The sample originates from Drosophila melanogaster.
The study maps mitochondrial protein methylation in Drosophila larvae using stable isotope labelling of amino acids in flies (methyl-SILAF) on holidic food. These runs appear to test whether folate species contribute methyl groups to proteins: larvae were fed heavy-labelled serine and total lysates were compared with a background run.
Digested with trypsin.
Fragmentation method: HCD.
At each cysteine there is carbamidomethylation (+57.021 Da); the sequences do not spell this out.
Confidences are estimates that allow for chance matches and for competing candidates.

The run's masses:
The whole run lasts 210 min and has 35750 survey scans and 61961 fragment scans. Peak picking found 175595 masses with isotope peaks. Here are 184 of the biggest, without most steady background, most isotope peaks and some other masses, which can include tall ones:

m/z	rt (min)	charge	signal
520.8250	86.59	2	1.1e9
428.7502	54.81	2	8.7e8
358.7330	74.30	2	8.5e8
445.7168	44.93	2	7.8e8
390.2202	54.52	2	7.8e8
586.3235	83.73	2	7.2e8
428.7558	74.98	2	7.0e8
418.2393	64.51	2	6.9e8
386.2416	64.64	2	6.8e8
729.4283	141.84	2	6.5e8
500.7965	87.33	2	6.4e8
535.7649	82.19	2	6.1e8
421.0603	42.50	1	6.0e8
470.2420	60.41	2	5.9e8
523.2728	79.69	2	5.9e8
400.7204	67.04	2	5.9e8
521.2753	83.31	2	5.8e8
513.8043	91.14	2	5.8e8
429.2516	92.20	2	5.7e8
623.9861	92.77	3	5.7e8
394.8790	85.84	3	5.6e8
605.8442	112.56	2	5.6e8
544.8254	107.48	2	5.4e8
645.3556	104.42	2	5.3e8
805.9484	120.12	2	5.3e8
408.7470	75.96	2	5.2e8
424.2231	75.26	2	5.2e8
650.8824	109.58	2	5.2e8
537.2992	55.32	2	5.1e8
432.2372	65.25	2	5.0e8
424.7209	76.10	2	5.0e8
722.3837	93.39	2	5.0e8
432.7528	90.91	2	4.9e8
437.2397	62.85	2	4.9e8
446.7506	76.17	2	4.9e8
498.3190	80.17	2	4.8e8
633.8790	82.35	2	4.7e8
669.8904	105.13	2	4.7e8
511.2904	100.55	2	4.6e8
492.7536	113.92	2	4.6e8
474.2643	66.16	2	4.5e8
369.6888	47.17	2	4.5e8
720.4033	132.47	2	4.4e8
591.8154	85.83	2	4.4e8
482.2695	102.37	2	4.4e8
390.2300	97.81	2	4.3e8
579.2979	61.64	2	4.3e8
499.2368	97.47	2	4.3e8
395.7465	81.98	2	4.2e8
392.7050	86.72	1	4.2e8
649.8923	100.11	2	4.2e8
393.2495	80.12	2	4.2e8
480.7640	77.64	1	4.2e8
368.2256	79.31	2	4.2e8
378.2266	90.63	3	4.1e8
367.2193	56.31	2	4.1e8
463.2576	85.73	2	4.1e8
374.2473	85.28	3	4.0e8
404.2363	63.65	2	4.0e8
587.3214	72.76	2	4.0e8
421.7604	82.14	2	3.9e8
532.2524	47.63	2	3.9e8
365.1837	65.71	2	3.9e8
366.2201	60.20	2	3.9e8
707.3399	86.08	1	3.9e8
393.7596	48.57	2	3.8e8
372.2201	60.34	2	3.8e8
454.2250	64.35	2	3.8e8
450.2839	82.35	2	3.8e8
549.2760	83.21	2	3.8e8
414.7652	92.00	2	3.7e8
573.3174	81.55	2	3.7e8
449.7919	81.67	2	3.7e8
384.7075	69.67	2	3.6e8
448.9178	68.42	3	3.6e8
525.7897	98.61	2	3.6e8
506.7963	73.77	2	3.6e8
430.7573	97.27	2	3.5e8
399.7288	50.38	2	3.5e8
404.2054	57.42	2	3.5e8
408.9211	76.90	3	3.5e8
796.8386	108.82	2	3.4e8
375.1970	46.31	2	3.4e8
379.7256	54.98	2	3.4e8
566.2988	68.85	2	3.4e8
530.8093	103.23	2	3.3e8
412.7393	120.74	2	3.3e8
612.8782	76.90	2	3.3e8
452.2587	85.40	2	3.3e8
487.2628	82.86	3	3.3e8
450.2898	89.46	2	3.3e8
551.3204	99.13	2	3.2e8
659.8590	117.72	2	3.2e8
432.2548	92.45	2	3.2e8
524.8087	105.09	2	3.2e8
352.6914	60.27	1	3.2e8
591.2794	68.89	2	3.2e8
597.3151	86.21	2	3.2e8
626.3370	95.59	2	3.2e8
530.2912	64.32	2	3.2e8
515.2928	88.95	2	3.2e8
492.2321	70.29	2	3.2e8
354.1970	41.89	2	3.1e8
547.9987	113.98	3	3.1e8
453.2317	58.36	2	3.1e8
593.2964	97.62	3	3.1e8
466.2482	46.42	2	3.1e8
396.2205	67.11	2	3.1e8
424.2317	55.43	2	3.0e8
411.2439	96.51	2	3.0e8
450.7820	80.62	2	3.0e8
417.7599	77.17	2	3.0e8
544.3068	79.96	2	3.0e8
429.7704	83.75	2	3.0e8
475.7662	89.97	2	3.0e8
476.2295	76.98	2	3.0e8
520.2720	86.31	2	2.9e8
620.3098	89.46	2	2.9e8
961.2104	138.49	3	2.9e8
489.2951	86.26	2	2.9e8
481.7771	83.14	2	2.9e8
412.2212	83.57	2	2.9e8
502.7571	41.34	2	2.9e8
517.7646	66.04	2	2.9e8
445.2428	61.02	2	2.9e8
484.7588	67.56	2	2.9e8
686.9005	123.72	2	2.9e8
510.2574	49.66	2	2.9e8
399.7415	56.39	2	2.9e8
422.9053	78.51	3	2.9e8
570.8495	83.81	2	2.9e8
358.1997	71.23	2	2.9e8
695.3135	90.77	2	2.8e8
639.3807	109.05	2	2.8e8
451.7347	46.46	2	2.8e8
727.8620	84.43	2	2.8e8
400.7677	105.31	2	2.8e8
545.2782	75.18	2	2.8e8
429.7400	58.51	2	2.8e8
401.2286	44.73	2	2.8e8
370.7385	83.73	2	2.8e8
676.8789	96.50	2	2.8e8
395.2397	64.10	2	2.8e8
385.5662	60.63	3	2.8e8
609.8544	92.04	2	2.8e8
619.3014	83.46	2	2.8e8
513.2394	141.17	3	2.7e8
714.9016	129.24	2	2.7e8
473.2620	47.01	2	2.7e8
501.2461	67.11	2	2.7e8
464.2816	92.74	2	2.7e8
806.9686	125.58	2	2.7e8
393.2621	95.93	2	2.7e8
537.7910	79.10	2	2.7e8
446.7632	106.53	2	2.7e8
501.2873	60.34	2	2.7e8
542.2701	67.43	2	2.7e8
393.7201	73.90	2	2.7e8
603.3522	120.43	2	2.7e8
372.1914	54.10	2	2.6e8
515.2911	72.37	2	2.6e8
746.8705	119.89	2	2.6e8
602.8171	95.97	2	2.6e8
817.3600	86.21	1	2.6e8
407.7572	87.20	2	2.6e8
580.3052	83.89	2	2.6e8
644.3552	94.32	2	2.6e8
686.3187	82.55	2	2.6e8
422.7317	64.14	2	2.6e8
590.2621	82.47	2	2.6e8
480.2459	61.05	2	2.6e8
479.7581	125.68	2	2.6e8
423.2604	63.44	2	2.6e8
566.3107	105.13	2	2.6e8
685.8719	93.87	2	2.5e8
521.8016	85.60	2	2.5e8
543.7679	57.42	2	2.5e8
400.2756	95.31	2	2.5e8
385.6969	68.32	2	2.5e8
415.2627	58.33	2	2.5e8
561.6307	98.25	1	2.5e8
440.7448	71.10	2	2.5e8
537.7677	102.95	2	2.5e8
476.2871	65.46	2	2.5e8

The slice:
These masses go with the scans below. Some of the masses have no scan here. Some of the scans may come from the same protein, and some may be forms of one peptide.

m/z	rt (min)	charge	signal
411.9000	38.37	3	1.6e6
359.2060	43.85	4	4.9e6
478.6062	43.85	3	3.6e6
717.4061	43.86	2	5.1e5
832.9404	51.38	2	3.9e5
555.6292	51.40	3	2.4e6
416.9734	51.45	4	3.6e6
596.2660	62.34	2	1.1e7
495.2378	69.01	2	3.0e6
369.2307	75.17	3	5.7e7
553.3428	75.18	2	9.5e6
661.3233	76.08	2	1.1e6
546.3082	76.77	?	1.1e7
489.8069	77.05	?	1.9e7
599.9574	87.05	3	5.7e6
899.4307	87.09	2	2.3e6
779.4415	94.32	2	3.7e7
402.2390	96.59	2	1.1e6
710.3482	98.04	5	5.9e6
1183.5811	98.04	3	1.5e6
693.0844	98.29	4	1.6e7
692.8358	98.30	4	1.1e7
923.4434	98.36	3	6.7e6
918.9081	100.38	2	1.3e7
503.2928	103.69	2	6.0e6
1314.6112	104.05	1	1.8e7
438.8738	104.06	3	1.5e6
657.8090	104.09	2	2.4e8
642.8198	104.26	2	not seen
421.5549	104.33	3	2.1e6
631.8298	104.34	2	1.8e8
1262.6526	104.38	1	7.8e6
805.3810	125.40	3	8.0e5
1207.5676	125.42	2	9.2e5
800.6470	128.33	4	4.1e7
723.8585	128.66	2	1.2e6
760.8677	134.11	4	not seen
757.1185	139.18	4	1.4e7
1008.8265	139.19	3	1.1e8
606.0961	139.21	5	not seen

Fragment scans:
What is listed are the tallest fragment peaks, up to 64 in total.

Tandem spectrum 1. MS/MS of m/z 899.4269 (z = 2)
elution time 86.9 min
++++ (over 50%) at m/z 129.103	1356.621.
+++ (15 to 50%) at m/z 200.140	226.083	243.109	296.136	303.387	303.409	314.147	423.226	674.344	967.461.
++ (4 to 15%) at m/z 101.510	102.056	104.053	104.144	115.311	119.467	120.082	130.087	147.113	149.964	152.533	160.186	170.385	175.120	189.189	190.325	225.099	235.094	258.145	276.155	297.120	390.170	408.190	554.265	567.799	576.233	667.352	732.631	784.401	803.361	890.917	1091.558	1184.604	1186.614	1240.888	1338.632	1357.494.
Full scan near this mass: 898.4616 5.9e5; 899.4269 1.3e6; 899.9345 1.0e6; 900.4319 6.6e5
Leading candidate: QNAKPYEGENLMFEK (0.99)
Source protein: Glutamate dehydrogenase, mitochondrial (Gdh, P54385)
Annotated peaks: 129.103 (y1-H2O), 1356.621 (y11), 243.109 (b2), 200.140 (int. AK), 314.147 (b3), 423.226 (y3), 967.461 (y8), 226.083 (b2-NH3), 296.136 (b3-H2O), 147.113 (y1), 225.099 (b2-H2O), 130.087 (y1-NH3), 120.082 (F immonium), 890.917 (parent-NH3++), 297.120 (b3-NH3), 258.145 (y2-H2O), 576.233 (int. PYEGE), 554.265 (y4), 276.155 (y2), 667.352 (y5), 104.053 (M immonium), 390.170 (int. PYE), 102.056 (E immonium)

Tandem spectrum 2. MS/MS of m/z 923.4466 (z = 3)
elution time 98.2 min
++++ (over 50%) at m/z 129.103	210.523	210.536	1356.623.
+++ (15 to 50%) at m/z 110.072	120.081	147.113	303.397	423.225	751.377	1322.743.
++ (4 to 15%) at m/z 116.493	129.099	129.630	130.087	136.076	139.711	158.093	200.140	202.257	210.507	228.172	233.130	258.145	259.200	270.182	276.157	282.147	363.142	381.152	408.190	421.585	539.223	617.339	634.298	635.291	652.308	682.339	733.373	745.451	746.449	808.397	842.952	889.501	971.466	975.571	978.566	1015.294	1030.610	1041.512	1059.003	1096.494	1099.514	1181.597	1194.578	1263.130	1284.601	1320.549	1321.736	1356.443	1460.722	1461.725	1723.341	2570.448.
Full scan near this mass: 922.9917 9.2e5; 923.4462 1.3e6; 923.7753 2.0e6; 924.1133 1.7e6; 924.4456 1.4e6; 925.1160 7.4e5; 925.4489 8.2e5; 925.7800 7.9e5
Relative to scan 1, the neutral mass is about 970.48 Da heavier. The peaks in common include that scan's y1, y2, y3 and y11. Shifted by that mass: that scan's b3 to 1284.601 (b12 here).
Leading candidate: NEHGTIVGYQNAKPYEGENLMFEK (0.99)
Source protein: Glutamate dehydrogenase, mitochondrial (Gdh, P54385)
Annotated peaks: 1356.623 (y11), 129.103 (y1-H2O), 110.072 (H immonium), 147.113 (y1), 423.225 (y3), 751.377 (b7), 120.081 (F immonium), 652.308 (b6), 363.142 (b3-H2O), 539.223 (b5), 136.076 (Y immonium), 381.152 (b3), 808.397 (b8), 1284.601 (b12), 1194.578 (y21++), 634.298 (b6-H2O), 130.087 (y1-NH3), 971.466 (b9), 200.140 (int. AK), 270.182 (int. IVG), 733.373 (b7-H2O), 276.157 (y2), 1099.514 (b10), 1096.494 (y9), 1059.003 (y18++), 258.145 (y2-H2O), 1263.130 (y22++)

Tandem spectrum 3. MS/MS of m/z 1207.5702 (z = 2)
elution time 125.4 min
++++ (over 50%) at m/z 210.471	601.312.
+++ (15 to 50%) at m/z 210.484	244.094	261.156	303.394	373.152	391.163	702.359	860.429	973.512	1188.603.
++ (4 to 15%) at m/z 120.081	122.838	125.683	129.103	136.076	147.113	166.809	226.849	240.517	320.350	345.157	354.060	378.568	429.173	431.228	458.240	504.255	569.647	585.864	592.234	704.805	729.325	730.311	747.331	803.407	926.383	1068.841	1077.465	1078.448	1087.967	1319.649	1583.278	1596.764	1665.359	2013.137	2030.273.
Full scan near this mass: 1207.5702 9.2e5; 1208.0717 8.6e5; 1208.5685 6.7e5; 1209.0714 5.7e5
Leading candidate: ENFINEANYMSQIGTTPGWGGK (0.99)
Source protein: Glutamate dehydrogenase, mitochondrial (Gdh, P54385)
Annotated peaks: 601.312 (y6), 860.429 (y9), 244.094 (b2), 261.156 (y3), 702.359 (y7), 391.163 (b3), 1188.603 (y12), 973.512 (y10), 373.152 (b3-H2O), 120.081 (F immonium), 1319.649 (y13), 729.325 (b6-H2O), 129.103 (y1-H2O), 803.407 (y8), 1078.448 (b9-NH3), 1596.764 (y15), 1077.465 (b9-H2O), 747.331 (b6), 147.113 (y1), 730.311 (b6-NH3), 136.076 (Y immonium), 429.173 (int. NEAN)

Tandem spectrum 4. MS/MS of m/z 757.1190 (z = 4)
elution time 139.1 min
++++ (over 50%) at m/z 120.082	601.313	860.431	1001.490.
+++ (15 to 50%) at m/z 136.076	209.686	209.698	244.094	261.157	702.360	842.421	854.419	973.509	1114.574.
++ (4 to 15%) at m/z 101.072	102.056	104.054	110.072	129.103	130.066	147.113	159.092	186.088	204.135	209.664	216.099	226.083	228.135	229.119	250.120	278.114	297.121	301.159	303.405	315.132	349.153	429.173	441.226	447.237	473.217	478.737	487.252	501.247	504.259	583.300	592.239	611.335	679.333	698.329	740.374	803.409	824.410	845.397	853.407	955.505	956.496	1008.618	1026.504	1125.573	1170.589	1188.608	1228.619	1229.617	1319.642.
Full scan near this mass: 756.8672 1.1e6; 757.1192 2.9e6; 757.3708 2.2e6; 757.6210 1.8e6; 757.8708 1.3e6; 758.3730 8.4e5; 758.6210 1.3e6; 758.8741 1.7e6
Leading candidate: GVFHGLENFINEANYMSQIGTTPGWGGK with an M+1 precursor (0.99)
Source protein: Glutamate dehydrogenase, mitochondrial (Gdh, P54385)
Annotated peaks: 601.313 (y6), 860.431 (y9), 120.082 (F immonium), 1001.490 (b9), 854.419 (b8), 973.509 (y10), 136.076 (Y immonium), 842.421 (y9-H2O), 1114.574 (b10), 261.157 (y3), 244.094 (int. EN), 702.360 (y7), 216.099 (int. SQ), 803.409 (y8), 104.054 (M immonium), 740.374 (b7), 315.132 (int. NEA), 504.259 (y5), 1188.608 (y12), 226.083 (int. EN-H2O), 853.407 (b15++), 447.237 (y4), 101.072 (Q immonium), 129.103 (a2), 679.333 (b12++), 611.335 (b6), 278.114 (int. NY), 349.153 (int. ANY), 501.247 (b9++), 429.173 (int. NEAN), 297.121 (int. NEA-H2O), 955.505 (y10-H2O), 250.120 (int. NY-CO), 159.092 (W immonium), 1170.589 (y12-H2O), 1229.617 (b11 isotope), 228.135 (int. IN), 147.113 (y1), 186.088 (int. AN), 956.496 (y10-NH3), 301.159 (y6++), 110.072 (H immonium), 441.226 (b4), 204.135 (y2), 102.056 (E immonium), 1319.642 (y13), 1228.619 (b11)

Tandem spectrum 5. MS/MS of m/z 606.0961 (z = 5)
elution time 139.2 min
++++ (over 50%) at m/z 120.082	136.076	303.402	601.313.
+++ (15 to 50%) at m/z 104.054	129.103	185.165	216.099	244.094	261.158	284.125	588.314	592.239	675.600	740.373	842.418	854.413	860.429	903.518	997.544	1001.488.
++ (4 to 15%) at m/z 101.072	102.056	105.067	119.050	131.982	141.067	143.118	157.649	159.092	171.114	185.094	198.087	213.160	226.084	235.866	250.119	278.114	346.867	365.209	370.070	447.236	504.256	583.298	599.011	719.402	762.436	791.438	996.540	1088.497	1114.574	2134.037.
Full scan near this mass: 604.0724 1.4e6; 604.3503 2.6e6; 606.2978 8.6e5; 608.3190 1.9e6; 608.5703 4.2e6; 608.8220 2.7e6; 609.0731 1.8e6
Leading candidate: GVFHGLENFINEANYMSQIGTTPGWGGK with an M+2 precursor (0.85)
Source protein: Glutamate dehydrogenase, mitochondrial (Gdh, P54385)
Annotated peaks: 120.082 (F immonium), 601.313 (y6), 136.076 (Y immonium), 1001.488 (b9), 216.099 (int. SQ), 854.413 (b8), 244.094 (int. EN), 842.418 (y9-H2O), 860.429 (y9), 104.054 (M immonium), 129.103 (a2), 261.158 (y3), 740.373 (b7), 1114.574 (b10), 447.236 (y4), 504.256 (y5), 278.114 (int. NY), 143.118 (int. GL-CO), 198.087 (int. SQ-H2O), 101.072 (Q immonium), 171.114 (int. GL), 226.084 (int. EN-H2O), 102.056 (E immonium), 250.119 (int. NY-CO), 159.092 (W immonium)

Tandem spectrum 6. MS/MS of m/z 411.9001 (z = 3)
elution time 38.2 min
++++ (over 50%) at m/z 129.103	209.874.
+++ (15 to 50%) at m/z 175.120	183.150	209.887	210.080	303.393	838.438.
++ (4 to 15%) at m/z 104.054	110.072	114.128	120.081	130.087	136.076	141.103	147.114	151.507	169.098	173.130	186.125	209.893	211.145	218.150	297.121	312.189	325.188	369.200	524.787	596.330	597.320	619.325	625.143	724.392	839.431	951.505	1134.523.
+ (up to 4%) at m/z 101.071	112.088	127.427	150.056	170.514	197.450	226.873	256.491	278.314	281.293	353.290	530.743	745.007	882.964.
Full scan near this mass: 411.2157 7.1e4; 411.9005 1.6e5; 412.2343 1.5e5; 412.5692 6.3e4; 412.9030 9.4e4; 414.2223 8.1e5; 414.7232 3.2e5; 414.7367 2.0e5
Leading candidate: GKPINQGGIHGR (0.99)
Source protein: Glutamate dehydrogenase, mitochondrial (Gdh, P54385)
Annotated peaks: 838.438 (y8), 175.120 (y1), 186.125 (b2), 596.330 (y6), 369.200 (y3), 110.072 (H immonium), 169.098 (b2-NH3), 724.392 (y7), 524.787 (y10++), 951.505 (y9), 112.088 (R-NH3 immonium), 101.071 (Q immonium)

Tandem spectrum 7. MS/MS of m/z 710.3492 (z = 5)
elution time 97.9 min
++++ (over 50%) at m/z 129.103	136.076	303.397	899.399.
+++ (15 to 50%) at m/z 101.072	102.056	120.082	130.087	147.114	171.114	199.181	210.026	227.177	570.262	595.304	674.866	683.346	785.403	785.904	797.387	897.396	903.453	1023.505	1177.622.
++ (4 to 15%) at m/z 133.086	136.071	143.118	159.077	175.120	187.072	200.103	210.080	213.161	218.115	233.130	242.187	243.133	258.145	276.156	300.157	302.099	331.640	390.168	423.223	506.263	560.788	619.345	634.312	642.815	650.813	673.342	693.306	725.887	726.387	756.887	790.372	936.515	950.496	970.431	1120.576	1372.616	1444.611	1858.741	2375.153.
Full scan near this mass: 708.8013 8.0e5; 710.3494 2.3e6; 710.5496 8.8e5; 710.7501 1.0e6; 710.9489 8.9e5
Leading candidate: LLEDYKNEHGTIVGYQNAKPYEGENLM[Oxidation]FEK with an M+2 precursor (0.90)
Source protein: Glutamate dehydrogenase, mitochondrial (Gdh, P54385)
Annotated peaks: 136.076 (Y immonium), 129.103 (y1-H2O), 227.177 (b2), 199.181 (a2), 147.114 (y1), 797.387 (y6), 102.056 (E immonium), 570.262 (y4), 120.082 (F immonium), 683.346 (y5), 785.904 (b14++ isotope), 101.072 (Q immonium), 130.087 (y1-NH3), 1023.505 (b18++), 785.403 (b14++), 276.156 (y2), 650.813 (b11++), 506.263 (y4-CH4SO), 1372.616 (y11), 423.223 (y3), 619.345 (y5-CH4SO), 756.887 (b13++), 258.145 (y2-H2O), 390.168 (int. PYE), 634.312 (b5)

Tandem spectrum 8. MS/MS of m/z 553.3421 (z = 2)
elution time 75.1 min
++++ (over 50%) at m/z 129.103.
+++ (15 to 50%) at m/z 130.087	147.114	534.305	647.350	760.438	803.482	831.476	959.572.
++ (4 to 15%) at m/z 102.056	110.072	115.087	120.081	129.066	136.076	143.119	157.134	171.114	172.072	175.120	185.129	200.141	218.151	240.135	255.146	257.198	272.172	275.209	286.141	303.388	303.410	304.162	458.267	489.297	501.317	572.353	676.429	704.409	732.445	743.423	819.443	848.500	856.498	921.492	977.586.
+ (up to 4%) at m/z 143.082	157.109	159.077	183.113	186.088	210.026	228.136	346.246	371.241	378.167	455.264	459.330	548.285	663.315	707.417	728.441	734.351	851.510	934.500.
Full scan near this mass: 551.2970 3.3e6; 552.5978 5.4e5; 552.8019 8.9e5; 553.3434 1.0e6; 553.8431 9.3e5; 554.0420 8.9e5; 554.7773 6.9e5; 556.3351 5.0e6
Leading candidate: RFTLELAKK (0.95)
Source protein: Glutamate dehydrogenase, mitochondrial (Gdh, P54385)
Annotated peaks: 129.103 (y1-H2O), 831.476 (b7), 959.572 (b8), 147.114 (y1), 760.438 (b6), 803.482 (a7), 647.350 (b5), 130.087 (y1-NH3), 275.209 (y2), 120.081 (F immonium), 102.056 (E immonium), 732.445 (a6), 257.198 (y2-H2O), 346.246 (y3), 459.330 (y4)

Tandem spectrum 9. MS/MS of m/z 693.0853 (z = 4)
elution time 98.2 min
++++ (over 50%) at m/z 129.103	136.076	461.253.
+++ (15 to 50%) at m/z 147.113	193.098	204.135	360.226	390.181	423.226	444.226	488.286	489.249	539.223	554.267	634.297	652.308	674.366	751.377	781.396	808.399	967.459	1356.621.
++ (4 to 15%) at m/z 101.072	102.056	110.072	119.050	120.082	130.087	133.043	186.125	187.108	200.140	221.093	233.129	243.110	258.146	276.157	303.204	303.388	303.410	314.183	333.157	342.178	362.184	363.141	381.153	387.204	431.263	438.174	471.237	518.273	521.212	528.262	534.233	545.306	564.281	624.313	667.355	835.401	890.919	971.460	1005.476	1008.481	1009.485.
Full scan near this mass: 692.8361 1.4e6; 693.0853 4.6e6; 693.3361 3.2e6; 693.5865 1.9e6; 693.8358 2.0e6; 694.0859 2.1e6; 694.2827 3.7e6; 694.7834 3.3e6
Leading candidate: NEHGTIVGYQNAKPYEGENLMFEK with an M+1 precursor (0.99)
Source protein: Glutamate dehydrogenase, mitochondrial (Gdh, P54385)
Annotated peaks: 136.076 (Y immonium), 129.103 (y1-H2O), 1356.621 (y11), 808.399 (b8), 652.308 (b6), 634.297 (b6-H2O), 554.267 (y4), 193.098 (int. GY-CO), 751.377 (b7), 539.223 (b5), 423.226 (y3), 147.113 (y1), 781.396 (y6), 967.459 (y8), 667.355 (y5), 120.082 (F immonium), 200.140 (int. AK), 101.072 (Q immonium), 276.157 (y2), 624.313 (a6), 102.056 (E immonium), 521.212 (b5-H2O), 130.087 (y1-NH3), 243.110 (int. QN), 381.153 (b3), 258.146 (y2-H2O), 971.460 (b9), 890.919 (y15-NH3++), 221.093 (int. GY), 835.401 (y14++), 314.183 (int. NAK), 110.072 (H immonium), 438.174 (b4), 363.141 (b3-H2O)

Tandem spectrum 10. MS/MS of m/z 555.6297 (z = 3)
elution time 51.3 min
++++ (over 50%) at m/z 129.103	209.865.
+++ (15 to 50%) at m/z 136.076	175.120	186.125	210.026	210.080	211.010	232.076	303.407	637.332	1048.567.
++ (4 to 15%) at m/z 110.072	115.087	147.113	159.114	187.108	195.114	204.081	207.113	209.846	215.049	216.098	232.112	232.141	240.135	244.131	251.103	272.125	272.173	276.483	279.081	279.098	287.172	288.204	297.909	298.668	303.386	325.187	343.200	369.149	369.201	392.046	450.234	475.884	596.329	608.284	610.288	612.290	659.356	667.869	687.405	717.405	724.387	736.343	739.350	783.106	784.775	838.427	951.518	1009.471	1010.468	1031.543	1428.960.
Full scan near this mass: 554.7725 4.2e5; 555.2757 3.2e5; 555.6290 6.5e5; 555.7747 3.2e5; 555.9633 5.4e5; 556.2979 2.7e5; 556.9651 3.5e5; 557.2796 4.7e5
Against scan 6, this peptide measures about 431.19 Da heavier. The peaks in common include scan 6's y1, y3, y6, y7, y8 and y9.
Leading candidate: ACVTGKPINQGGIHGR (0.99)
Source protein: Glutamate dehydrogenase, mitochondrial (Gdh, P54385)
Annotated peaks: 1048.567 (y10), 232.076 (b2), 175.120 (y1), 596.329 (y6), 667.869 (y13++), 204.081 (a2), 1031.543 (y10-NH3), 838.427 (y8), 287.172 (int. TGK), 369.201 (y3), 717.405 (y14++), 325.187 (int. PIN), 724.387 (y7), 232.141 (y2), 110.072 (H immonium), 298.668 (y6++), 951.518 (y9), 659.356 (y13-NH3++)

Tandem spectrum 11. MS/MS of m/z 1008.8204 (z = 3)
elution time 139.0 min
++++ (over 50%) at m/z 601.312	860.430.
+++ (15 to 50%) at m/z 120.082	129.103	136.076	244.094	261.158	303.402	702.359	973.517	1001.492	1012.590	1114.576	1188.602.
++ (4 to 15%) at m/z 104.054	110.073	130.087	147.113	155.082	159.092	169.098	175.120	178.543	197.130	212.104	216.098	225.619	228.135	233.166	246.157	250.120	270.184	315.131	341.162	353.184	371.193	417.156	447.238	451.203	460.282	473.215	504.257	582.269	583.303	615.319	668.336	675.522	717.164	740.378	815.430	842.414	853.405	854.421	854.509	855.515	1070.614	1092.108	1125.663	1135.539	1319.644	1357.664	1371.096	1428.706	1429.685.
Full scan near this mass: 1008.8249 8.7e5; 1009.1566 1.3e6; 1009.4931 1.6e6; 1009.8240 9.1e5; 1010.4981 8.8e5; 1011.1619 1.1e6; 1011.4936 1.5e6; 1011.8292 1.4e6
Relative to scan 3, this peptide measures about 610.31 Da heavier. Shared peaks include that scan's y1, y3, y6, y7, y9, y10, y12 and y13. Moved by the same mass: that scan's b2 to 854.421 (b8 here), b3 to 1001.492 (b9 here), b6 to 1357.664 (b12 here).
Leading candidate: GVFHGLENFINEANYMSQIGTTPGWGGK (0.99)
Source protein: Glutamate dehydrogenase, mitochondrial (Gdh, P54385)
Annotated peaks: 601.312 (y6), 860.430 (y9), 120.082 (F immonium), 261.158 (y3), 1114.576 (b10), 973.517 (y10), 1001.492 (b9), 136.076 (Y immonium), 702.359 (y7), 1188.602 (y12), 129.103 (a2), 244.094 (int. EN), 1319.644 (y13), 854.421 (b8), 147.113 (y1), 504.257 (y5), 853.405 (b15++), 228.135 (int. IN), 447.238 (y4), 842.414 (y9-H2O), 216.098 (int. SQ), 159.092 (W immonium), 130.087 (y1-NH3), 1357.664 (b12), 315.131 (int. NEA), 740.378 (b7), 1428.706 (b13), 104.054 (M immonium), 110.073 (H immonium), 341.162 (int. PGW), 155.082 (int. PG)

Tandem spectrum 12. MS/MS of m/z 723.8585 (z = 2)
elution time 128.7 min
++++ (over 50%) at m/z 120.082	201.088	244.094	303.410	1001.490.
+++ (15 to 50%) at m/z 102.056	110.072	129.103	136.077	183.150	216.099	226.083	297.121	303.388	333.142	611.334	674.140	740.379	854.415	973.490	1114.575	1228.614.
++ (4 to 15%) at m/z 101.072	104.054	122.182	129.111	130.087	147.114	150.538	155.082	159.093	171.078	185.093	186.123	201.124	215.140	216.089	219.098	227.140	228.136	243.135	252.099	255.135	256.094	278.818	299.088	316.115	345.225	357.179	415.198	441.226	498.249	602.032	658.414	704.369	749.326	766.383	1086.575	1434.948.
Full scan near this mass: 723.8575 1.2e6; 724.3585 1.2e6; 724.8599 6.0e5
Relative to scan 11, the neutral mass is about 1577.74 Da lighter. The peaks in common include scan 11's b7, b8, b9 and b10.
Leading candidate: GVFHGLENFINEA (0.99)
Source protein: Glutamate dehydrogenase, mitochondrial (Gdh, P54385)
Annotated peaks: 120.082 (F immonium), 1001.490 (b9), 244.094 (int. EN), 201.088 (y2-H2O), 216.099 (int. EN-CO), 854.415 (b8), 1114.575 (b10), 226.083 (int. EN-H2O), 973.490 (a9), 129.103 (a2), 611.334 (b6), 740.379 (b7), 333.142 (y3), 110.072 (H immonium), 102.056 (E immonium), 1228.614 (b11), 228.136 (int. IN), 215.140 (int. LE-CO), 1086.575 (a10), 243.135 (int. LE), 441.226 (b4), 498.249 (b5), 316.115 (y3-NH3), 219.098 (y2), 357.179 (int. LEN)

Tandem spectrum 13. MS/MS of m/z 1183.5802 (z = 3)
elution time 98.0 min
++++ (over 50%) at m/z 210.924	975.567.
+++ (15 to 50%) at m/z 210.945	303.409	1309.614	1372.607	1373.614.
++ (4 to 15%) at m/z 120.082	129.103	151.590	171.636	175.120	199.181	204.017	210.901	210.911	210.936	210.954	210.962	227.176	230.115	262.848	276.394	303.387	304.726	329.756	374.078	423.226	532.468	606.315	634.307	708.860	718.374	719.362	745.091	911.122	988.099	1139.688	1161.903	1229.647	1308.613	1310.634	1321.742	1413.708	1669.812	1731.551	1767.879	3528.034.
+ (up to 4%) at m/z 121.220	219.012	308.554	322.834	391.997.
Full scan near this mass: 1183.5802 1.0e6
Leading candidate: LLEDYKNEHGTIVGYQNAKPYEGENLM[Oxidation]FEK with an M+3 precursor (0.60)
Source protein: Glutamate dehydrogenase, mitochondrial (Gdh, P54385), if the peptide is right
Annotated peaks: 1373.614 (y11 isotope), 1372.607 (y11), 1309.614 (y11-CH4SO isotope), 1308.613 (y11-CH4SO), 129.103 (y1-H2O), 199.181 (a2), 606.315 (a5), 1413.708 (b12), 634.307 (b5), 227.176 (b2), 120.082 (F immonium), 423.226 (y3), 1310.634 (b23++)

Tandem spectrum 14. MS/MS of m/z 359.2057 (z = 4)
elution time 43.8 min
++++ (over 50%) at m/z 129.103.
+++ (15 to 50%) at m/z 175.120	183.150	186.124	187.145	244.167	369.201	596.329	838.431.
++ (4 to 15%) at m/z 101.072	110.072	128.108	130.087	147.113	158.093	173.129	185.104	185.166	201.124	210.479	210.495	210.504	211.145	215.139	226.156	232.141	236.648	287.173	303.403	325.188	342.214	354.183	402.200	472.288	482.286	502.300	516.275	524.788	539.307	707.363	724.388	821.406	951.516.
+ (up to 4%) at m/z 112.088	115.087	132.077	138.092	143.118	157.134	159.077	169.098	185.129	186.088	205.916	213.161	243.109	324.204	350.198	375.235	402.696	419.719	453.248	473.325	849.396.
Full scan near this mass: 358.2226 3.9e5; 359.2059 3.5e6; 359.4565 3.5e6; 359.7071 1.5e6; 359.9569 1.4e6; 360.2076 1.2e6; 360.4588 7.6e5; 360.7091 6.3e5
Against scan 6, this peptide measures about 200.12 Da heavier. The peaks in common include scan 6's y1, y3, y6, y7, y8, y9 and y10++.
Leading candidate: VTGKPINQGGIHGR (0.99)
Source protein: Glutamate dehydrogenase, mitochondrial (Gdh, P54385)
Annotated peaks: 596.329 (y6), 838.431 (y8), 175.120 (y1), 369.201 (y3), 173.129 (a2), 232.141 (y2), 524.788 (y10++), 724.388 (y7), 539.307 (y5), 821.406 (y8-NH3), 185.104 (y3++), 110.072 (H immonium), 325.188 (int. PIN), 158.093 (y1-NH3), 101.072 (Q immonium), 201.124 (b2), 951.516 (y9), 516.275 (y10-NH3++), 482.286 (y4), 707.363 (y7-NH3), 354.183 (y7-NH3++), 287.173 (int. TGK), 419.719 (y8++), 243.109 (int. QGG), 350.198 (y10+++), 453.248 (int. PINQ), 112.088 (R-NH3 immonium)

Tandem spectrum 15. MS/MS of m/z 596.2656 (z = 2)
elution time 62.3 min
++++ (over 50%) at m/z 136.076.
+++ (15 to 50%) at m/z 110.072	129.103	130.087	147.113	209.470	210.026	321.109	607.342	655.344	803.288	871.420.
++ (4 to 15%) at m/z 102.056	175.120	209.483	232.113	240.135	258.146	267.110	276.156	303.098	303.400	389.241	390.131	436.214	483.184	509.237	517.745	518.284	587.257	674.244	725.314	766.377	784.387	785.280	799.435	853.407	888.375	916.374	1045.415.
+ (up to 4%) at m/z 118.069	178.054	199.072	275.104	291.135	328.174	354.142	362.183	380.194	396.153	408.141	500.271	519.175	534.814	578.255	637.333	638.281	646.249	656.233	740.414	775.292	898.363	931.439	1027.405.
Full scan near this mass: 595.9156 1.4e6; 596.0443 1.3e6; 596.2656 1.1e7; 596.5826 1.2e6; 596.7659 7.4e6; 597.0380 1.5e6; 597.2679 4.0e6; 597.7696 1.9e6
Leading candidate: [Formyl]-EYSEHELEK (0.90)
Source protein: Glutamate dehydrogenase, mitochondrial (Gdh, P54385)
Annotated peaks: 136.076 (Y immonium), 871.420 (y7), 147.113 (y1), 655.344 (y5), 803.288 (b6), 130.087 (y1-NH3), 129.103 (y1-H2O), 110.072 (H immonium), 321.109 (b2), 258.146 (y2-H2O), 916.374 (b7), 674.244 (b5), 518.284 (y4), 784.387 (y6), 389.241 (y3), 1045.415 (b8), 276.156 (y2), 390.131 (b3-H2O), 509.237 (y8-NH3++), 436.214 (y7++), 267.110 (int. EH), 483.184 (int. SEHE), 102.056 (E immonium), 587.257 (parent-H2O++), 303.098 (b2-H2O), 785.280 (b6-H2O), 517.745 (y8++), 853.407 (y7-H2O), 888.375 (a7), 766.377 (y6-H2O), 408.141 (b3), 396.153 (int. EHE), 637.333 (y5-H2O), 380.194 (int. HEL), 646.249 (a5), 898.363 (b7-H2O), 500.271 (y4-H2O), 519.175 (b4-H2O), 775.292 (a6), 354.142 (int. SEH), 1027.405 (b8-H2O), 328.174 (y5++), 362.183 (int. HEL-H2O), 656.233 (b5-H2O)

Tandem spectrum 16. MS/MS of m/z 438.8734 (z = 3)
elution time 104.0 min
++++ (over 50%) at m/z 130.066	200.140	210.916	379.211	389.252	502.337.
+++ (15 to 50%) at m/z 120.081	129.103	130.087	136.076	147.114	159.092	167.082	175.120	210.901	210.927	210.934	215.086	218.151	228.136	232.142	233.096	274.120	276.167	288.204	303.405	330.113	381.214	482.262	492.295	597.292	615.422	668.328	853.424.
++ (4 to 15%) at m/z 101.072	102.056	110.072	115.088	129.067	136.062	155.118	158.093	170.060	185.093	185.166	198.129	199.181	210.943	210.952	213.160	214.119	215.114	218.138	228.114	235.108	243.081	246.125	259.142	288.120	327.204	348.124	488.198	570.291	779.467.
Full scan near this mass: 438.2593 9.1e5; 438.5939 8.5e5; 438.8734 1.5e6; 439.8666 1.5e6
Leading candidate: EMSWIADTYAK (0.99)
Source protein: Glutamate dehydrogenase, mitochondrial (Gdh, P54385)
Annotated peaks: 200.140 (y2-H2O), 668.328 (y6), 218.151 (y2), 159.092 (W immonium), 147.114 (y1), 129.103 (y1-H2O), 136.076 (Y immonium), 597.292 (y5), 482.262 (y4), 130.087 (y1-NH3), 381.214 (y3), 330.113 (b3-H2O), 233.096 (a2), 102.056 (a1), 348.124 (b3), 288.120 (int. ADT), 243.081 (b2-H2O)

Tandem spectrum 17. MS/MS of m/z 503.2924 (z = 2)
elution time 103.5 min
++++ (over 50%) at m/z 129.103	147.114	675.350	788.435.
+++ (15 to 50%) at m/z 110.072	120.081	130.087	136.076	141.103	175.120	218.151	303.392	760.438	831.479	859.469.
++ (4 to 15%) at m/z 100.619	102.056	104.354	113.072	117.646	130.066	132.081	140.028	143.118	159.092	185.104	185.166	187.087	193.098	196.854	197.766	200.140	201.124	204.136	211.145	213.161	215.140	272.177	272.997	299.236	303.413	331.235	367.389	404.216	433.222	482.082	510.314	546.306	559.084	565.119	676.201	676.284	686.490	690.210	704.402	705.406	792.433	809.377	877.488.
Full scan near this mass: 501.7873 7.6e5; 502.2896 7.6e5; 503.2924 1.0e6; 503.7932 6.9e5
Leading candidate: [Formyl]-RFTLELAK (0.80)
Source protein: Glutamate dehydrogenase, mitochondrial (Gdh, P54385), if the peptide is right
Annotated peaks: 675.350 (b5), 147.114 (y1), 129.103 (y1-H2O), 788.435 (b6), 130.087 (y1-NH3), 218.151 (y2), 859.469 (b7), 120.081 (F immonium), 831.479 (a7), 760.438 (a6), 546.306 (b4), 331.235 (y3), 200.140 (y2-H2O), 102.056 (E immonium), 201.124 (y2-NH3), 433.222 (b3), 215.140 (int. TL), 185.104 (b1)

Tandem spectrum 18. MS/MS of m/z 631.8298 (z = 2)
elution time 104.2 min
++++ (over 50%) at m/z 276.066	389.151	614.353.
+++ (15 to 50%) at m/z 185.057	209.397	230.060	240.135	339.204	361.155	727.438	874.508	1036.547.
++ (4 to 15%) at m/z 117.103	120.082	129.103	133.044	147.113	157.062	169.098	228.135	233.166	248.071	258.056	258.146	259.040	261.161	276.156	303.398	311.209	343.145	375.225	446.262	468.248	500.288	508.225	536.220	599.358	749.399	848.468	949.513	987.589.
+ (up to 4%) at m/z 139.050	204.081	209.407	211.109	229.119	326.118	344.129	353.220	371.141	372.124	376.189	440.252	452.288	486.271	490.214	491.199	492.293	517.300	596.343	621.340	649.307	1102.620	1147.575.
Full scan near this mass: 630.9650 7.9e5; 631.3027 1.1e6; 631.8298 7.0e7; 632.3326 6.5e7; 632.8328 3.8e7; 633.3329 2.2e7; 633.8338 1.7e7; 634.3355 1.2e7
Leading candidate: CDIFIPAAVEK (0.99)
Source protein: Glutamate dehydrogenase, mitochondrial (Gdh, P54385)
Annotated peaks: 614.353 (y6), 276.066 (b2), 389.151 (b3), 874.508 (y8), 727.438 (y7), 240.135 (int. PAA), 361.155 (a3), 339.204 (int. PAAV), 133.044 (a1), 468.248 (int. PAAVE), 375.225 (y3), 987.589 (y9), 536.220 (b4), 446.262 (y4), 248.071 (a2), 261.161 (int. IF), 120.082 (F immonium), 233.166 (int. IF-CO), 276.156 (y2), 508.225 (a4), 169.098 (int. PA), 258.146 (y2-H2O), 129.103 (y1-H2O), 147.113 (y1), 258.056 (b2-H2O), 376.189 (int. DIF), 371.141 (b3-H2O), 517.300 (y5), 1102.620 (y10), 229.119 (int. DI), 596.343 (y6-H2O), 353.220 (int. IPAA), 649.307 (b5)
Another precursor seems to contribute: VQSTVQELFGR [z=2] - 228.135 (b2), 492.293 (y4), 621.340 (y5), 749.399 (y6), 848.468 (y7), 949.513 (y8), 1036.547 (y9)

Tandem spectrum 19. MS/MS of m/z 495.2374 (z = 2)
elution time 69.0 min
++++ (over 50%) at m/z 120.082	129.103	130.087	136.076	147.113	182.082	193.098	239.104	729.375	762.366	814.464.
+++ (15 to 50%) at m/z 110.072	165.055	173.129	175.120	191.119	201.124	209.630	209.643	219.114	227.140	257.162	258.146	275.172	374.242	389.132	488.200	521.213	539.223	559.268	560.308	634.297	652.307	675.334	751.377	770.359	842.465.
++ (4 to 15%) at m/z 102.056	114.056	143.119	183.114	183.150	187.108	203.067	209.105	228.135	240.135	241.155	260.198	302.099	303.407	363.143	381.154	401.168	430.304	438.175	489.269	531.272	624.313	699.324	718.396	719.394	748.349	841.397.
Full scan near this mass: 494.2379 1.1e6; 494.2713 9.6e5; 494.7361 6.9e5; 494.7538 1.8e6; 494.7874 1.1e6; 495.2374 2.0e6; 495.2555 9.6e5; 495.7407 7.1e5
Compared with scan 2, this peptide measures about 1778.86 Da lighter. Recurring here: that scan's b3, b5, b6 and b7.
Leading candidate: NEHGTIVGY (0.99)
Source protein: Glutamate dehydrogenase, mitochondrial (Gdh, P54385)
Annotated peaks: 182.082 (y1), 239.104 (y2), 136.076 (Y immonium), 652.307 (b6), 539.223 (b5), 634.297 (b6-H2O), 110.072 (H immonium), 521.213 (b5-H2O), 751.377 (b7), 624.313 (a6), 381.154 (b3), 363.143 (b3-H2O), 102.056 (E immonium), 438.175 (b4)

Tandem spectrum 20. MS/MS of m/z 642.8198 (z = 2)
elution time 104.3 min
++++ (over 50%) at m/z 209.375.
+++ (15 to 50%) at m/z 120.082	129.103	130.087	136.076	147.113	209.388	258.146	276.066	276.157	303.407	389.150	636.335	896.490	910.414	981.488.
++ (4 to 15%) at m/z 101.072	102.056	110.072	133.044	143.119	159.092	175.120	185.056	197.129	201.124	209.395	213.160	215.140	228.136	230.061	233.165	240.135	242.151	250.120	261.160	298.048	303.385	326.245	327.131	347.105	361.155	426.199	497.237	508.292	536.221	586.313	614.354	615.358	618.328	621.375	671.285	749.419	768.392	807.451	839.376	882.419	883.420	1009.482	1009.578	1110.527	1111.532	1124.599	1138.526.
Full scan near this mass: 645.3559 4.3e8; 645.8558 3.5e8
Leading candidate: no confident match

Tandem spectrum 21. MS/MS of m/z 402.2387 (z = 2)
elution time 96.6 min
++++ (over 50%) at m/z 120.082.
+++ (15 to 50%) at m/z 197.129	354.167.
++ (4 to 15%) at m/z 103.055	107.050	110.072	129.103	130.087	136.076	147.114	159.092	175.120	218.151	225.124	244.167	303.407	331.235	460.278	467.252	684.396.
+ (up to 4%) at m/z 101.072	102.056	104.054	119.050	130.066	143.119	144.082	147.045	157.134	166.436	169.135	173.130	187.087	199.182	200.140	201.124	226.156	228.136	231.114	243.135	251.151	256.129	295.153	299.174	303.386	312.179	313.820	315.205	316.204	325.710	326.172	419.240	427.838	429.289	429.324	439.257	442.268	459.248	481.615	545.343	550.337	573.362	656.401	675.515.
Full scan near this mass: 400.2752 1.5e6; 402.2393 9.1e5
Leading candidate: FT[Dehydrated]LELAK (0.90)
Source protein: Glutamate dehydrogenase, mitochondrial (Gdh, P54385)
Annotated peaks: 120.082 (F immonium), 197.129 (int. T[Dehydrated]L), 129.103 (y1-H2O), 218.151 (y2), 147.114 (y1), 225.124 (int. LE-H2O), 331.235 (y3), 130.087 (y1-NH3), 460.278 (y4), 442.268 (y4-H2O), 656.401 (y6), 573.362 (y5), 200.140 (y2-H2O), 326.172 (int. T[Dehydrated]LE), 439.257 (int. T[Dehydrated]LEL), 316.204 (a3), 243.135 (int. LE), 102.056 (E immonium), 231.114 (b2), 201.124 (y2-NH3), 169.135 (int. T[Dehydrated]L-CO)

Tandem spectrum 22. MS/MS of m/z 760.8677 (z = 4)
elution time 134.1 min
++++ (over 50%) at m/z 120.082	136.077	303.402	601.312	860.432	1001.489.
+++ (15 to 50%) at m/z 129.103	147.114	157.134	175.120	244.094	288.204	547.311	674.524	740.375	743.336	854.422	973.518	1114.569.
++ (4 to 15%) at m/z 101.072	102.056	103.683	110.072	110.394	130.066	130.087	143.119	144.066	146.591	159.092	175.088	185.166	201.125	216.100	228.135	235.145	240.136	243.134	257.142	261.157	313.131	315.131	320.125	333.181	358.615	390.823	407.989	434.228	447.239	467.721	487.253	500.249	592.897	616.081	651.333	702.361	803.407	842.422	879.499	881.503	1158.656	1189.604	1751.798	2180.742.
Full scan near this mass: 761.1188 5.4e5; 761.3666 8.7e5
Against scan 11, the neutral mass is about 16.00 Da heavier. Shared peaks include scan 11's b10, y1, y3, y4, y6, y7, y9 and y10.
Leading candidate: GVFHGLENFINEANYM[Oxidation]SQIGTTPGWGGK (0.90)
Source protein: Glutamate dehydrogenase, mitochondrial (Gdh, P54385)
Annotated peaks: 601.312 (y6), 120.082 (F immonium), 860.432 (y9), 1001.489 (b9), 136.077 (Y immonium), 973.518 (y10), 854.422 (b8), 129.103 (a2), 147.114 (y1), 1114.569 (b10), 244.094 (int. EN), 740.375 (b7), 110.072 (H immonium), 803.407 (y8), 130.087 (y1-NH3), 261.157 (y3), 216.100 (int. SQ), 102.056 (E immonium), 228.135 (int. IN), 702.361 (y7), 447.239 (y4), 842.422 (y9-H2O), 101.072 (Q immonium), 243.134 (int. LE), 315.131 (int. NEA), 159.092 (W immonium)

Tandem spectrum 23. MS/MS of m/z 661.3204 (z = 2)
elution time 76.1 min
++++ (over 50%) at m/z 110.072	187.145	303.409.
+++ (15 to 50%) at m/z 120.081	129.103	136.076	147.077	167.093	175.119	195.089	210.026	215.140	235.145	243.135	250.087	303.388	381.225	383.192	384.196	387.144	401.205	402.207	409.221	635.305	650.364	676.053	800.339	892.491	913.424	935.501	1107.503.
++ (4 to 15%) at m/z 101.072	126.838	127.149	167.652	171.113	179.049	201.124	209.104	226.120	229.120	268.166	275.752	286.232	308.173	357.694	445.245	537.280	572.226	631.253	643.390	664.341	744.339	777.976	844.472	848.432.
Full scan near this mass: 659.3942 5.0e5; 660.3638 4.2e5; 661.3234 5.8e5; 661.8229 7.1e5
Leading candidate: TIGHLDINAHAC (0.99)
Source protein: Glutamate dehydrogenase, mitochondrial (Gdh, P54385)
Annotated peaks: 110.072 (H immonium), 187.145 (a2), 935.501 (b9), 913.424 (y8), 215.140 (b2), 387.144 (y3), 800.339 (y7), 381.225 (a4), 1107.503 (y10), 409.221 (b4), 250.087 (y2), 179.049 (y1), 308.173 (int. IGH), 572.226 (y5)

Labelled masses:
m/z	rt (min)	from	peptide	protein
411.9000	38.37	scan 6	GKPINQGGIHGR	Gdh
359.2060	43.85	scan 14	VTGKPINQGGIHGR	Gdh
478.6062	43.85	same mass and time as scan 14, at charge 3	VTGKPINQGGIHGR	Gdh
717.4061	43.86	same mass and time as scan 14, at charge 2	VTGKPINQGGIHGR	Gdh
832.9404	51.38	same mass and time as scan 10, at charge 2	ACVTGKPINQGGIHGR	Gdh
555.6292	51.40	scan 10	ACVTGKPINQGGIHGR	Gdh
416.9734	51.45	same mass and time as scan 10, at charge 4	ACVTGKPINQGGIHGR	Gdh
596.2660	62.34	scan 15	[Formyl]-EYSEHELEK	Gdh
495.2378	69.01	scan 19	NEHGTIVGY	Gdh
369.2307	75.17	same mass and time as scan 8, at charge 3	RFTLELAKK	Gdh
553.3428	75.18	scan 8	RFTLELAKK	Gdh
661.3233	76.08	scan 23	TIGHLDINAHAC	Gdh
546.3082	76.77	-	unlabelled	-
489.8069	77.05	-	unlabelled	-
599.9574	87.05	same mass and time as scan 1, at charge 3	QNAKPYEGENLMFEK	Gdh
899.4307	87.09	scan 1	QNAKPYEGENLMFEK	Gdh
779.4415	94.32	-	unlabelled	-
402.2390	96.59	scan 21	FT[Dehydrated]LELAK	Gdh
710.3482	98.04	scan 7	LLEDYKNEHGTIVGYQNAKPYEGENLM[Oxidation]FEK with an M+2 precursor	Gdh
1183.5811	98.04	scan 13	LLEDYKNEHGTIVGYQNAKPYEGENLM[Oxidation]FEK with an M+3 precursor (uncertain)	Gdh, if the peptide is right
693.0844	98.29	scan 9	NEHGTIVGYQNAKPYEGENLMFEK with an M+1 precursor	Gdh
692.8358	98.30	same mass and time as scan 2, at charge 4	NEHGTIVGYQNAKPYEGENLMFEK	Gdh
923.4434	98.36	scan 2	NEHGTIVGYQNAKPYEGENLMFEK	Gdh
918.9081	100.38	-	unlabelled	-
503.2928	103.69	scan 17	[Formyl]-RFTLELAK (uncertain)	Gdh, if the peptide is right
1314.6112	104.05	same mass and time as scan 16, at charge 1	EMSWIADTYAK	Gdh
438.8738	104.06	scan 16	EMSWIADTYAK	Gdh
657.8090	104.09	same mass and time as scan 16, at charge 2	EMSWIADTYAK	Gdh
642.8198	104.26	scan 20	unlabelled	-
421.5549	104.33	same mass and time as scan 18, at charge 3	CDIFIPAAVEK	Gdh
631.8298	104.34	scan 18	CDIFIPAAVEK	Gdh
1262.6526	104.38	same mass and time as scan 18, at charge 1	CDIFIPAAVEK	Gdh
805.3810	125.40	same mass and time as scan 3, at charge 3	ENFINEANYMSQIGTTPGWGGK	Gdh
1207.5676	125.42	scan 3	ENFINEANYMSQIGTTPGWGGK	Gdh
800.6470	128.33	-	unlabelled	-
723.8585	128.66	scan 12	GVFHGLENFINEA	Gdh
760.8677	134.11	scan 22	GVFHGLENFINEANYM[Oxidation]SQIGTTPGWGGK	Gdh
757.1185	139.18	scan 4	GVFHGLENFINEANYMSQIGTTPGWGGK with an M+1 precursor	Gdh
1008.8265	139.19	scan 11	GVFHGLENFINEANYMSQIGTTPGWGGK	Gdh
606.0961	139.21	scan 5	GVFHGLENFINEANYMSQIGTTPGWGGK with an M+2 precursor	Gdh

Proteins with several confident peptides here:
- Scans 1, 2, 3, 4, 5, 6, 7, 8, 9, 10, 11, 12, 14, 15, 16, 18, 19, 21, 22 and 23: 16 peptides of Glutamate dehydrogenase, mitochondrial (Gdh, P54385). These scans cover residues 183-191, 195-203, 223-259, 266-293 and 338-378 of its 562 residues. Scans 13 and 17 may belong here too.